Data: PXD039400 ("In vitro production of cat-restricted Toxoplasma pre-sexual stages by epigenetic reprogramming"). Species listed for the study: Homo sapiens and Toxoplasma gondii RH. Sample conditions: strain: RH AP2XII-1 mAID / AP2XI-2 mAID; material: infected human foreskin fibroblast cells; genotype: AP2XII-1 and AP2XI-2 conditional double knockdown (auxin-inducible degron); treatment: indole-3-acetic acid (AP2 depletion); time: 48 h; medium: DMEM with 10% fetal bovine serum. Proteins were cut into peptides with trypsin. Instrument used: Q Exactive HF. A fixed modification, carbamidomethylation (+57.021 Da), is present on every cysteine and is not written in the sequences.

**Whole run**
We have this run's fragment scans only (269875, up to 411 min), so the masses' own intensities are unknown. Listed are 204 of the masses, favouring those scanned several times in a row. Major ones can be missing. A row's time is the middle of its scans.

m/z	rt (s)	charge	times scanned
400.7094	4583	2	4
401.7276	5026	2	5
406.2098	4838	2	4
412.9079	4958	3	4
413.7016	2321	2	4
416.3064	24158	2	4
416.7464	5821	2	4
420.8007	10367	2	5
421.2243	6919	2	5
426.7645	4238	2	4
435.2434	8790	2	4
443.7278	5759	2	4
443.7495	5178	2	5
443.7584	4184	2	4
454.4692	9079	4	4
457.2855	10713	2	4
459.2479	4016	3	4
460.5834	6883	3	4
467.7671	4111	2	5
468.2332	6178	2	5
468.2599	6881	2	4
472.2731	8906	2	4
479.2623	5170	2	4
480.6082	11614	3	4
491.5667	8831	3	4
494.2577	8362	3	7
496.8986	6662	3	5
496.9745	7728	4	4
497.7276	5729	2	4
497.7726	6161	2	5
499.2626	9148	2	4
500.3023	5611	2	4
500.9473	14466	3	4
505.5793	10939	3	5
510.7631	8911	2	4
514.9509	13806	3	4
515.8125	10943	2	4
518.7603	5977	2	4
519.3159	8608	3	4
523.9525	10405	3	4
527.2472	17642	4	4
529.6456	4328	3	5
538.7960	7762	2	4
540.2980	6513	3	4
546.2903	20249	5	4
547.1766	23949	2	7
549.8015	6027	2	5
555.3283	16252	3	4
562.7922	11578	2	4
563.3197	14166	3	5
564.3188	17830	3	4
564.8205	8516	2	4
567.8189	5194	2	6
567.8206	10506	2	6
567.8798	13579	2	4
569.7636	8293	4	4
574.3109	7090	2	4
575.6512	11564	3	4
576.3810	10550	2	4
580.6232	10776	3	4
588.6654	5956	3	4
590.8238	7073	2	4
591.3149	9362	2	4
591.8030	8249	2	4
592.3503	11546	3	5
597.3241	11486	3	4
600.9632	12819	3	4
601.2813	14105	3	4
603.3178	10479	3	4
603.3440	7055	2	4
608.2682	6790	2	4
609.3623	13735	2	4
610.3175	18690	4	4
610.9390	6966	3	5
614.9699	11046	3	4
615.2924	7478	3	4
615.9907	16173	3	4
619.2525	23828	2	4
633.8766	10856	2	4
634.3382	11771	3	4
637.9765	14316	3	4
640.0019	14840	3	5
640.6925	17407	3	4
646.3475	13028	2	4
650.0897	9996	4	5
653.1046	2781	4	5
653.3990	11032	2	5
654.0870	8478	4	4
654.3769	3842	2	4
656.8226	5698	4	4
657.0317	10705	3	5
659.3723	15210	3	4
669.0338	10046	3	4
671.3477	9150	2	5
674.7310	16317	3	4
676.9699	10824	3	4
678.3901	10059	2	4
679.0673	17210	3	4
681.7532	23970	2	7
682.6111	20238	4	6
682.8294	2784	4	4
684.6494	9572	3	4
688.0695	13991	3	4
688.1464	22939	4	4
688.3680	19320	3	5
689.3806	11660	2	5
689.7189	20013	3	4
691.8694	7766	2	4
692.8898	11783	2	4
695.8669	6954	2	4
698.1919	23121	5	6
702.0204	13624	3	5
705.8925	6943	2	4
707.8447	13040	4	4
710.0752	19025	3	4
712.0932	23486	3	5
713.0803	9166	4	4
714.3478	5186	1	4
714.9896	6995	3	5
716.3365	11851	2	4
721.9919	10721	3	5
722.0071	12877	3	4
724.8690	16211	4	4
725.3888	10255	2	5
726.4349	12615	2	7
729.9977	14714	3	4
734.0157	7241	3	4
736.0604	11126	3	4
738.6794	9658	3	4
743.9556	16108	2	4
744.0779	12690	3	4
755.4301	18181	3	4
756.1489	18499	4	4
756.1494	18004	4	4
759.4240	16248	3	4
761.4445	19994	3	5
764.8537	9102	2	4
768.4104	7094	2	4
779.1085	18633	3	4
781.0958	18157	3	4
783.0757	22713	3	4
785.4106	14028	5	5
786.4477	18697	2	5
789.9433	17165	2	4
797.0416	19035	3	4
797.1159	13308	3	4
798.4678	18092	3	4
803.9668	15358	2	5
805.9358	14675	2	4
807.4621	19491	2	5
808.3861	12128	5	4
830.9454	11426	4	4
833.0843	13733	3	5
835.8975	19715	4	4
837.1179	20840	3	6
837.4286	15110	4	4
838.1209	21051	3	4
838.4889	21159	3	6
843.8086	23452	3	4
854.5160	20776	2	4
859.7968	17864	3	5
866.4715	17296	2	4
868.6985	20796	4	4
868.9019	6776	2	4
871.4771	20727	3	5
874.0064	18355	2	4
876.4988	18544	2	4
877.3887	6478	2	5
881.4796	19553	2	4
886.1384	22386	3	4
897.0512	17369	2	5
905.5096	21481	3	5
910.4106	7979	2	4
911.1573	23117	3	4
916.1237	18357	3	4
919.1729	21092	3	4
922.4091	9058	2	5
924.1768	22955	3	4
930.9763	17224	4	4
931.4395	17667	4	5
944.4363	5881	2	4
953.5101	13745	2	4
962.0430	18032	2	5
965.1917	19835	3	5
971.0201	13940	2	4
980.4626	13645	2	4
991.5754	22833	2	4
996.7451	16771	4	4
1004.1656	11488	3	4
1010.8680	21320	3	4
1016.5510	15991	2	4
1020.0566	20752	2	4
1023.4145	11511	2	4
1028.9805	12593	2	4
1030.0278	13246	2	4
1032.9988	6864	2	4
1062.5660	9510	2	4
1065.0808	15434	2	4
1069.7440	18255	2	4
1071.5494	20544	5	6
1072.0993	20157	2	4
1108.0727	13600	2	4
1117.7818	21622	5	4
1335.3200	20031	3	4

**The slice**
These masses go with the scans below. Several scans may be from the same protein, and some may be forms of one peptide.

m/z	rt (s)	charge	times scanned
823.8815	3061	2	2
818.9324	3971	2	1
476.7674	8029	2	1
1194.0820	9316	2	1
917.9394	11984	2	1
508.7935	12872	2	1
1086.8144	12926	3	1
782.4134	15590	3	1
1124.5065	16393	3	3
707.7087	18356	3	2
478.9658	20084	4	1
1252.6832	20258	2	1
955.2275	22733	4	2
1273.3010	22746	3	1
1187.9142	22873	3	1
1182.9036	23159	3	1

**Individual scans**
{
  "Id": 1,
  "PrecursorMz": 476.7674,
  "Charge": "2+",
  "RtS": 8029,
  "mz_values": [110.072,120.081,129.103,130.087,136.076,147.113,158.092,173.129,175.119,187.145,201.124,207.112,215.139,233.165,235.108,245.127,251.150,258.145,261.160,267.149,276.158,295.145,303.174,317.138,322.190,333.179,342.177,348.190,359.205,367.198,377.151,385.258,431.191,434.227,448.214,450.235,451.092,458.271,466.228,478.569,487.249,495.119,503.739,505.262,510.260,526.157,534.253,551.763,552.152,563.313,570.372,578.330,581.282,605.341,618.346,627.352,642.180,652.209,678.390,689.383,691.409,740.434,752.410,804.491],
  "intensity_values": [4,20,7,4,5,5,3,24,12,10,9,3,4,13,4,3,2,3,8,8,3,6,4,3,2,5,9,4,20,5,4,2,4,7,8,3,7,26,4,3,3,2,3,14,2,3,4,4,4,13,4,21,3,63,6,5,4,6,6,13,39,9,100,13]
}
Hits:
- SLFFVPSR	99%
Explained peaks:
120.081 imm F
158.092 y1-NH3
173.129 a2
175.119 y1
201.124 b2
233.165 internal LF-CO
245.127 y2-NH3
261.160 internal LF
267.149 internal FF-CO
295.145 internal FF
303.174 y5++
342.177 y3-NH3
348.190 b3
359.205 y3
458.271 y4
605.341 y5
752.410 y6

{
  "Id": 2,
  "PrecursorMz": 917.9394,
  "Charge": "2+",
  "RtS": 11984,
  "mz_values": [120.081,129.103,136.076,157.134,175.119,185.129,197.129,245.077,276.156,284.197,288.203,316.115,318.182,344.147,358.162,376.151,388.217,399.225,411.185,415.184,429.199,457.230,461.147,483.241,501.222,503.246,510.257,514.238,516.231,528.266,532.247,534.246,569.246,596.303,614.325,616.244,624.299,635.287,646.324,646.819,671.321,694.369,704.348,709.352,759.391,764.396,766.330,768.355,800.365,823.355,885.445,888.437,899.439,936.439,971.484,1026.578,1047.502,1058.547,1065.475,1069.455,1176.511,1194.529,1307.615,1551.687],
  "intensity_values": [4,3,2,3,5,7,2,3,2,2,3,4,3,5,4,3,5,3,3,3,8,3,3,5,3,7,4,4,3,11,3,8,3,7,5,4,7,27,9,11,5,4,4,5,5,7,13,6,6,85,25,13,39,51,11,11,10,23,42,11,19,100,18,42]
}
Hits:
- ALVDEIEEIGMTEEEK	99%
Explained peaks:
129.103 y1-H2O
157.134 a2
185.129 b2
245.077 internal DE
276.156 y2
284.197 b3
344.147 internal VDE
358.162 internal DEI
399.225 b4
429.199 internal EEIG
457.230 internal LVDE
501.222 internal EIEE
510.257 b5-H2O
516.231 y4-H2O
528.266 b5
534.246 y4
635.287 y5
766.330 y6
823.355 y7
899.439 b8
936.439 y8
1065.475 y9
1176.511 y10-H2O
1194.529 y10
1307.615 y11
1551.687 y13

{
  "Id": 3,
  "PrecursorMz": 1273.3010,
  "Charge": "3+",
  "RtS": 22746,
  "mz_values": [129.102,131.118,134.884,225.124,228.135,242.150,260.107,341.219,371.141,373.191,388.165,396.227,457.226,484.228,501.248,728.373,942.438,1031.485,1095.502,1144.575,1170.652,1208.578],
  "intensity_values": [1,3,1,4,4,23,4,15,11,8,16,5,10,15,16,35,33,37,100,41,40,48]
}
Hits:
- LQVQCVILDDVVNTNALVDEIEEIGM[+15.9949]TEEEKQK	60%
Explained peaks:
129.102 y1-H2O
225.124 b2-NH3
228.135 internal QV
242.150 b2
260.107 internal CV
341.219 b3
373.191 internal CVI
388.165 internal VQC
457.226 internal ILDD
501.248 internal QCVI
728.373 b6
1095.502 y9
1208.578 y10

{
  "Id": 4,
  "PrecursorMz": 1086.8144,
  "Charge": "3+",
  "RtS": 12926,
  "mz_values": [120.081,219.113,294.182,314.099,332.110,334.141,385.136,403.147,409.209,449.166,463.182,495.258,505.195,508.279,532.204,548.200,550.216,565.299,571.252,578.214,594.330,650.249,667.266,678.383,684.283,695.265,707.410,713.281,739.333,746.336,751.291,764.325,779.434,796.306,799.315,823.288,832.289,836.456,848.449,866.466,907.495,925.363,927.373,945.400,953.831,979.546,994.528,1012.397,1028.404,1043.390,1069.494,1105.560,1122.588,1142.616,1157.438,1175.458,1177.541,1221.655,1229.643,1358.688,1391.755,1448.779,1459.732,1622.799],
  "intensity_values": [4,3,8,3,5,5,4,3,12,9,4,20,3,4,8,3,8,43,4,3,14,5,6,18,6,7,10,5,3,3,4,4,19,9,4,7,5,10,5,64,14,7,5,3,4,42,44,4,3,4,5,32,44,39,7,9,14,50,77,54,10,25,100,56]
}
Hits:
- QKEEADDEDDDEEDFGGLVQSAEIVSFNK	90%
Explained peaks:
120.081 imm F
495.258 y4
594.330 y5
684.283 b6-NH3
707.410 y6
799.315 b7-NH3
823.288 b14-H2O++
832.289 b14++
836.456 y7
907.495 y8
927.373 b8-H2O
945.400 b8
953.831 b17-H2O++
994.528 y9
1043.390 b9-NH3
1105.560 y10-NH3
1122.588 y10
1157.438 b10-H2O
1175.458 b10
1221.655 y11
1391.755 y13
1448.779 y14
Further peaks fit a co-eluting peptide: FADDTYTESYISTIGVDFK [z=2] - b2 219.113, y2 294.182, b3 334.141, y3 409.209, b4 449.166, y4 508.279, b5 550.216, y5 565.299, y6 678.383, b6 713.281, y7 779.434, y8 866.466, y9 979.546, y10 1142.616, y11 1229.643, y12 1358.688, y13 1459.732, y14 1622.799

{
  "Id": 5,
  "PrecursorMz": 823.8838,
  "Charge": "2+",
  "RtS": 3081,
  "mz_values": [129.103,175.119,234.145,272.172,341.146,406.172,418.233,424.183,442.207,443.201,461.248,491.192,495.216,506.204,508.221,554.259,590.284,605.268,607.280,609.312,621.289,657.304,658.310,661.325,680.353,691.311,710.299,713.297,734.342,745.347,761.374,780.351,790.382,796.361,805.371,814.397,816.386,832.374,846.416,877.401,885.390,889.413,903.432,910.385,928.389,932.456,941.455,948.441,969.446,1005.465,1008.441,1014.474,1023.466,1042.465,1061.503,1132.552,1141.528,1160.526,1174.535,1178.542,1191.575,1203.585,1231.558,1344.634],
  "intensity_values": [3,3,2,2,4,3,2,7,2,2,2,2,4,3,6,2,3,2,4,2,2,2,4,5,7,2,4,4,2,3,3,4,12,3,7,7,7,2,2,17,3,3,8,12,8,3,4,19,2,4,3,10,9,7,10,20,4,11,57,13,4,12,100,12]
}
Hits:
- SSQIGPEASEAEAASGR	99%
Explained peaks:
175.119 y1
461.248 y5
590.284 y6
607.280 y13-H2O++
661.325 y7
877.401 y9
948.441 y10
1174.535 y12
1231.558 y13
1344.634 y14

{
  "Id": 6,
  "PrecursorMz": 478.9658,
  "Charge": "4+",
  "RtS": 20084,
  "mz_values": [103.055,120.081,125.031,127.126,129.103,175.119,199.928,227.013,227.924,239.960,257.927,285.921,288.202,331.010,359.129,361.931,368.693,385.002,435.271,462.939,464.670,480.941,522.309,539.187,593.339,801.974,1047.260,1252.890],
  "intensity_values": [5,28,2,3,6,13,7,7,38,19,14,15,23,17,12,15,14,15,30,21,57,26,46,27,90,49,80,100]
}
Hits: unidentified

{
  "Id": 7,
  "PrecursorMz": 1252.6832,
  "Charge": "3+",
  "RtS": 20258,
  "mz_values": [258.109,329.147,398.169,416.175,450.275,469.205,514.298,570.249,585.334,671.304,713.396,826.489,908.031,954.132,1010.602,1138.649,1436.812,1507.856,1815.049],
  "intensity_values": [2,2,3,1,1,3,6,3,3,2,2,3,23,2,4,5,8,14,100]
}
Hits: unassigned

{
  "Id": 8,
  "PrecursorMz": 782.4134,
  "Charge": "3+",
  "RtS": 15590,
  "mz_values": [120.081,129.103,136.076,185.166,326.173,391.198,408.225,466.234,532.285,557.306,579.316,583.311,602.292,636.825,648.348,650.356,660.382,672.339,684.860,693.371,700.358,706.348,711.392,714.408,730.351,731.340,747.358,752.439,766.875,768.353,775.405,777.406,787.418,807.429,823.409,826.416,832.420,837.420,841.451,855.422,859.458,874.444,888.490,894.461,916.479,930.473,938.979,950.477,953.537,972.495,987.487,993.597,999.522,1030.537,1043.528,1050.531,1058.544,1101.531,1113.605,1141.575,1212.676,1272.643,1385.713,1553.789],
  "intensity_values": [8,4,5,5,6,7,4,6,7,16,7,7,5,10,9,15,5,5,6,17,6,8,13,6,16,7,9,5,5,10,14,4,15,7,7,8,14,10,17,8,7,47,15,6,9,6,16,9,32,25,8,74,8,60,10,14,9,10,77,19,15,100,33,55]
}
Hits:
- VLQQTLNYINQGVSHALTW[+31.9898]K	40%
Explained peaks:
129.103 y1-H2O
136.076 imm Y
185.166 a2
391.198 internal LNY
466.234 y3
579.316 y4
636.825 y11++
650.356 y5
684.860 y12-NH3++
693.371 y12++
787.418 y6
823.409 y14-NH3++
874.444 y7
930.473 y16-NH3++
938.979 y16++
1030.537 y9
1058.544 y18-NH3++
1141.575 y10-NH3
1272.643 y11
1385.713 y12

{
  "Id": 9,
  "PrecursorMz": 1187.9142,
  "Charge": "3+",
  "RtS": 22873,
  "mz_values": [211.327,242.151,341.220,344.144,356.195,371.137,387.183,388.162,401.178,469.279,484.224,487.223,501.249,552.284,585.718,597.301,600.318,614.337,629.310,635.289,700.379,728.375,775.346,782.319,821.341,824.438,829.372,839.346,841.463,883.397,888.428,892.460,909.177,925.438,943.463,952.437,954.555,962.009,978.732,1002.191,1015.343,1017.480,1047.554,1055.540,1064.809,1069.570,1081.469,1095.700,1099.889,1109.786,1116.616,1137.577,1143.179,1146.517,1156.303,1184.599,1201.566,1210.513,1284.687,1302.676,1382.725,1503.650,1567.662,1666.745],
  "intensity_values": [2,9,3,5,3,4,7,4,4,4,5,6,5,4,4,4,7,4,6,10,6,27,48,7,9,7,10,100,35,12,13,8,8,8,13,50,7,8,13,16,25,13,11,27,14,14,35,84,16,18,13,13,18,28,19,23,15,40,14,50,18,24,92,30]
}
Hits:
- LQVQCVILDDVVNTNALVDEIEEIGM[+15.9949]TEEEK	99%
Explained peaks:
242.151 b2
341.220 b3
344.144 internal LDD
356.195 internal QVQ
387.183 y3-H2O
388.162 internal VQC
401.178 internal NTNA
469.279 b4
501.249 internal QCVI
629.310 b5
635.289 y5
700.379 a6
728.375 b6
775.346 y13-H2O++
782.319 y6
821.341 y7-H2O
824.438 b7-NH3
839.346 y7
841.463 b7
888.428 y8-CH4SO
952.437 y8
954.555 b8
1017.480 y9-CH4SO
1069.570 b9
1081.469 y9
1146.517 y10-CH4SO
1184.599 b10
1210.513 y10
1382.725 b12
1567.662 y13
1666.745 y14

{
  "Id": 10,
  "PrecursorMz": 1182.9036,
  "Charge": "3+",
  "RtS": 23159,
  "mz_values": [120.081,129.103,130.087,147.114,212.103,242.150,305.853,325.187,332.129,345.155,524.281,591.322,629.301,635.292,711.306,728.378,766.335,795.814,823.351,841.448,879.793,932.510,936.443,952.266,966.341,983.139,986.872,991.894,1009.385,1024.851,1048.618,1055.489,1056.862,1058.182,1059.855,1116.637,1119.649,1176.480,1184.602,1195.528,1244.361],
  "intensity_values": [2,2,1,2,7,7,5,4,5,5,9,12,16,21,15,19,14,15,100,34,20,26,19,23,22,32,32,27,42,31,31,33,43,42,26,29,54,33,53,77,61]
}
Hits:
- LQVQCVILDDVVNTN[+0.9840]ALVDEIEEIGMTEEEK	40%
- LQVQCVILDDVVN[+0.9840]TNALVDEIEEIGMTEEEK	35%
- LQVQCVILDDVVNTNALVDEIEEIGMTEEEK via the M+1 peak	10%
A deamidated peptide is hard to tell from a heavier isotope of the unmodified one.
Explained peaks for the first candidate:
129.103 y1-H2O
130.087 y1-NH3
147.114 y1
242.150 b2
629.301 b5
635.292 y5
728.378 b6
766.335 y6
823.351 y7
841.448 b7
936.443 y8
1184.602 b10

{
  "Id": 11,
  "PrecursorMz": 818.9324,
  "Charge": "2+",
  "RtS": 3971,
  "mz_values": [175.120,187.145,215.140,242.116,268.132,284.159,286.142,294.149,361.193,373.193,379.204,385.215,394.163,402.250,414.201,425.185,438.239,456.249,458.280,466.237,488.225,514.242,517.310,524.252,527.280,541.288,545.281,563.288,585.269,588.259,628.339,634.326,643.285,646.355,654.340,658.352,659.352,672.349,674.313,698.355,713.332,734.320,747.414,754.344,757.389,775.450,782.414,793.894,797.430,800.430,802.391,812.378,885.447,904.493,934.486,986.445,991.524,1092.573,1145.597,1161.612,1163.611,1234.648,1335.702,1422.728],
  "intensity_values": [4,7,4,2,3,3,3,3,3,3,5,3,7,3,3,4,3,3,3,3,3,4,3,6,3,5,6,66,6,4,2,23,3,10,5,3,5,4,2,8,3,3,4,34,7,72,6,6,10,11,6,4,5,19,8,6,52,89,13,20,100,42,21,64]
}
Hits:
- TISTAATSEPYIVQR	99%
Explained peaks:
175.120 y1
187.145 a2
215.140 b2
284.159 b3-H2O
402.250 y3
456.249 b5-H2O
527.280 b6-H2O
628.339 b7-H2O
659.352 y12-H2O++
775.450 y6
904.493 y7
991.524 y8
1092.573 y9
1145.597 y10-H2O
1163.611 y10
1234.648 y11
1335.702 y12
1422.728 y13

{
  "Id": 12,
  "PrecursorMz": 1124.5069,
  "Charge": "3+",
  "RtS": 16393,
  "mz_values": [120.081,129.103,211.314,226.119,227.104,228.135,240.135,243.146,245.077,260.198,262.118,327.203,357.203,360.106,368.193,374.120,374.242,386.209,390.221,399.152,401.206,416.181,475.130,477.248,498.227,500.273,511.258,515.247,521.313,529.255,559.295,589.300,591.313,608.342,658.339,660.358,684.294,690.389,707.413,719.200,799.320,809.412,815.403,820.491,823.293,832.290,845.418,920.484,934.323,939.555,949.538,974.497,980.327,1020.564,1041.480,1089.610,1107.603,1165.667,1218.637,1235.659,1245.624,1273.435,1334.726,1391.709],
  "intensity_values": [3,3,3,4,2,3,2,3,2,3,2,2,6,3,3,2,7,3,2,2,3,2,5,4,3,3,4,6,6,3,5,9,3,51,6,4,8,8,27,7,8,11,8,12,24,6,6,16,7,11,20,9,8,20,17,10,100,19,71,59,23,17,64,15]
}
Against scan 4, this peptide measures about 113.08 Da heavier. Shared peaks include that scan's b14++. Shifted by that mass: that scan's y4 to 608.342 (y5 here), y5 to 707.413 (y6 here), y6 to 820.491 (y7 here), y7 to 949.538 (y8 here), y8 to 1020.564 (y9 here).
Hits:
- QKEEADDEDDDEEDFGGLVQSAEIVSFNKL	99%
Explained peaks:
120.081 imm F
228.135 internal VQ
240.135 b2-NH3
243.146 internal NK
245.077 internal DE
260.198 y2
262.118 internal FN
327.203 internal GGLV
360.106 internal DDE
368.193 b3-H2O
374.120 internal DEE
374.242 y3
386.209 b3
401.206 internal SAEI
416.181 internal QSAE
475.130 internal DDED
477.248 internal SFNK
498.227 b4-NH3
515.247 b4
521.313 y4
591.313 y5-NH3
608.342 y5
684.294 b6-NH3
690.389 y6-NH3
707.413 y6
799.320 b7-NH3
820.491 y7
823.293 b14-H2O++
832.290 b14++
934.323 b16++
949.538 y8
1020.564 y9
1089.610 y10-H2O
1107.603 y10
1218.637 y11-NH3
1235.659 y11
1273.435 b11-NH3
1334.726 y12

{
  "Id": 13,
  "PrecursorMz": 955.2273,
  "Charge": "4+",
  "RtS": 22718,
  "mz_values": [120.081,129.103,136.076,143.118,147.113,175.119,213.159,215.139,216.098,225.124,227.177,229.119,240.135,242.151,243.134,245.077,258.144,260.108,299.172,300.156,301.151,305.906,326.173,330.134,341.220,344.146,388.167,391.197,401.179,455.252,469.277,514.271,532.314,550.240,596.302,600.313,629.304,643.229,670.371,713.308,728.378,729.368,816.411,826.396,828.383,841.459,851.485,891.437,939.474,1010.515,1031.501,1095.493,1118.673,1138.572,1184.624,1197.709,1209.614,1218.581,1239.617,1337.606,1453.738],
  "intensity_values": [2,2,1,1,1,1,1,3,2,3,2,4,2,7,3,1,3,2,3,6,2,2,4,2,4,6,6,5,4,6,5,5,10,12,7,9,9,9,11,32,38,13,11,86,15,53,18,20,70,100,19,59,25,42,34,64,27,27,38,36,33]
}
Compared with scan 9, the neutral mass is about 256.16 Da heavier. Recurring here: scan 9's b2, b3, b4, b5, b6 and b7. Shifted by that mass: scan 9's y5 to 891.437 (y7 here), y7 to 1095.493 (y9 here), y9 to 1337.606 (y11 here).
Hits:
- LQVQCVILDDVVNTNALVDEIEEIGM[+15.9949]TEEEKQK	90%
Explained peaks:
129.103 y1-H2O
147.113 y1
225.124 b2-NH3
242.151 b2
258.144 y2-NH3
299.172 internal NAL
300.156 internal EIG
341.220 b3
344.146 internal LDD
388.167 internal VQC
401.179 internal NTNA
469.277 b4
532.314 y4
629.304 b5
728.378 b6
841.459 b7
891.437 y7
1031.501 y9-CH4SO
1095.493 y9
1218.581 y21++
1337.606 y11

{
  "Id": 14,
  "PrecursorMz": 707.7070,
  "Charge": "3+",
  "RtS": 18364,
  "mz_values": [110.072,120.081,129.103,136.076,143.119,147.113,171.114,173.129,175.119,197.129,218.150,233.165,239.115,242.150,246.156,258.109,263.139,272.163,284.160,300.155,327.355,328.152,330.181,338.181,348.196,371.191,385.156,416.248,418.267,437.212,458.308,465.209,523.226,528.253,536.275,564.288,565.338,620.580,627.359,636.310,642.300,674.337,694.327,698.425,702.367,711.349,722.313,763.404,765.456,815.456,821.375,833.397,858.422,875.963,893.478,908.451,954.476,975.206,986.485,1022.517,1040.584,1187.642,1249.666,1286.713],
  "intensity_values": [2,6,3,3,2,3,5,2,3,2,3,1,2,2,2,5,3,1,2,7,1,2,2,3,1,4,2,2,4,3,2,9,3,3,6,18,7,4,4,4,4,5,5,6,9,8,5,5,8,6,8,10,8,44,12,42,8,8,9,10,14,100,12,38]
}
Hits:
- LGEAPETHVFFQSLFSLAK	99%
Explained peaks:
110.072 imm H
120.081 imm F
129.103 y1-H2O
143.119 a2
147.113 y1
171.114 b2
218.150 y2
239.115 internal TH
258.109 internal GEA
272.163 a3
300.155 b3
328.152 internal PET
338.181 internal THV
371.191 b4
418.267 y4
465.209 internal PETH
565.338 y5
711.349 internal PETHVF
765.456 y7
875.963 y15++
1040.584 y9
1187.642 y10
1286.713 y11

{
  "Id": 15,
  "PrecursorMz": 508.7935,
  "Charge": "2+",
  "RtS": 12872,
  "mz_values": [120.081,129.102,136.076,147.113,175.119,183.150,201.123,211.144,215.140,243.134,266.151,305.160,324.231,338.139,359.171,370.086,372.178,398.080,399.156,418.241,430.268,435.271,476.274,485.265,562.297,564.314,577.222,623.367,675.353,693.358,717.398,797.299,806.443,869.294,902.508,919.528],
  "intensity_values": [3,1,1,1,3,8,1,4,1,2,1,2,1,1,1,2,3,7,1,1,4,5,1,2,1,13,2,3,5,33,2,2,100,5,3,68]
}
Hits:
- PLLEELFR	90%
Explained peaks:
120.081 imm F
175.119 y1
183.150 a2
211.144 b2
215.140 internal LE-CO
243.134 internal LE
305.160 y2-NH3
324.231 b3
372.178 internal LEE
418.241 y3-NH3
435.271 y3
485.265 internal LLEE
564.314 y4
675.353 y5-H2O
693.358 y5
806.443 y6
902.508 y7-NH3
919.528 y7

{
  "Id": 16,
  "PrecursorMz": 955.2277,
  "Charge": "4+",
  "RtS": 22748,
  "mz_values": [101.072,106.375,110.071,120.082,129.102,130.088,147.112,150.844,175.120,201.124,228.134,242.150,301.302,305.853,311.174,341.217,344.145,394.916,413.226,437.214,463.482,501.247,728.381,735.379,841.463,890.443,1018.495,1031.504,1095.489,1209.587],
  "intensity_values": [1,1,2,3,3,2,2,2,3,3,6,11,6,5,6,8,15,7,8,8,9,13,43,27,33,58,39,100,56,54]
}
The same precursor as scan 13. Recurring here: scan 13's b2, b3, b6, b7, y1 and y9.
Hits:
- LQVQCVILDDVVNTNALVDEIEEIGM[+15.9949]TEEEKQK	60%
Explained peaks:
101.072 imm Q
129.102 y1-H2O
130.088 y1-NH3
147.112 y1
228.134 internal QV
242.150 b2
341.217 b3
344.145 internal LDD
437.214 y7-H2O++
501.247 internal QCVI
728.381 b6
841.463 b7
1018.495 y17++
1031.504 y9-CH4SO
1095.489 y9
1209.587 y21-H2O++

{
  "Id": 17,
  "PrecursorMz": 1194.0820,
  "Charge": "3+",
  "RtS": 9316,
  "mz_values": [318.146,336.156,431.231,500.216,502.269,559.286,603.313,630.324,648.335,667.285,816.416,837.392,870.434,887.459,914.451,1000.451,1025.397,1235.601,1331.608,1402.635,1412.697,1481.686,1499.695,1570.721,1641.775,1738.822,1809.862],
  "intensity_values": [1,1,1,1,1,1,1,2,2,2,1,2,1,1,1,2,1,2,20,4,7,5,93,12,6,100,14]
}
Hits: no reliable match
Seems to contain ions of: YATLQAPAAPAPSFYGITSSGCR [z=2] - b3 336.156, b6 648.335, y6 667.285, y8 837.392, b9 887.459, y9 1000.451, y12 1331.608, y13 1402.635, y14 1499.695, y16 1641.775, y17 1738.822, y18 1809.862

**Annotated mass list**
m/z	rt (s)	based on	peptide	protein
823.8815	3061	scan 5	SSQIGPEASEAEAASGR	CRAL/TRIO domain protein (A0A125YTM5)
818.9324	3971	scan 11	TISTAATSEPYIVQR	CRAL/TRIO domain protein (A0A125YTM5)
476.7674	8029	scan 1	SLFFVPSR	CRAL/TRIO domain protein (A0A125YTM5)
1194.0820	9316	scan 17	unlabelled	-
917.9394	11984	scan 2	ALVDEIEEIGMTEEEK	EF-1 guanine nucleotide exchange domain-containing protein (B9PQK6)
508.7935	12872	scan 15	PLLEELFR	-
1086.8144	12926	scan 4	QKEEADDEDDDEEDFGGLVQSAEIVSFNK	EF-1 guanine nucleotide exchange domain-containing protein (B9PQK6)
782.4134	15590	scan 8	VLQQTLNYINQGVSHALTW[+31.9898]K (only a guess)	IPO7, if the peptide is right
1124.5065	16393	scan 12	QKEEADDEDDDEEDFGGLVQSAEIVSFNKL	EF-1 guanine nucleotide exchange domain-containing protein (B9PQK6)
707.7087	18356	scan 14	LGEAPETHVFFQSLFSLAK	CRAL/TRIO domain protein (A0A125YTM5)
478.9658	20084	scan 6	unlabelled	-
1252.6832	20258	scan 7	unlabelled	-
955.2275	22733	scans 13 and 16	LQVQCVILDDVVNTNALVDEIEEIGM[+15.9949]TEEEKQK	EF-1 guanine nucleotide exchange domain-containing protein (B9PQK6)
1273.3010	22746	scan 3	LQVQCVILDDVVNTNALVDEIEEIGM[+15.9949]TEEEKQK (uncertain)	EF-1 guanine nucleotide exchange domain-containing protein (B9PQK6), if the peptide is right
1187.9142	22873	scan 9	LQVQCVILDDVVNTNALVDEIEEIGM[+15.9949]TEEEK	EF-1 guanine nucleotide exchange domain-containing protein (B9PQK6)
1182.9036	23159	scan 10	LQVQCVILDDVVNTN[+0.9840]ALVDEIEEIGMTEEEK (uncertain)	EF-1 guanine nucleotide exchange domain-containing protein (B9PQK6)

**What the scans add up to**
- Scans 1, 5, 11 and 14: 4 peptides of CRAL/TRIO domain protein (BN1205_089140, A0A125YTM5, Toxoplasma gondii). These scans cover residues 157-171, 240-247, 345-363 and 472-488 of its 575 residues.
- Scans 2, 4, 9, 10, 12 and 13: 5 peptides of EF-1 guanine nucleotide exchange domain-containing protein (BN1205_070700, B9PQK6, Toxoplasma gondii). These scans cover residues 123-155 and 158-187 of its 187 residues. Scans 3 and 16 may belong here too.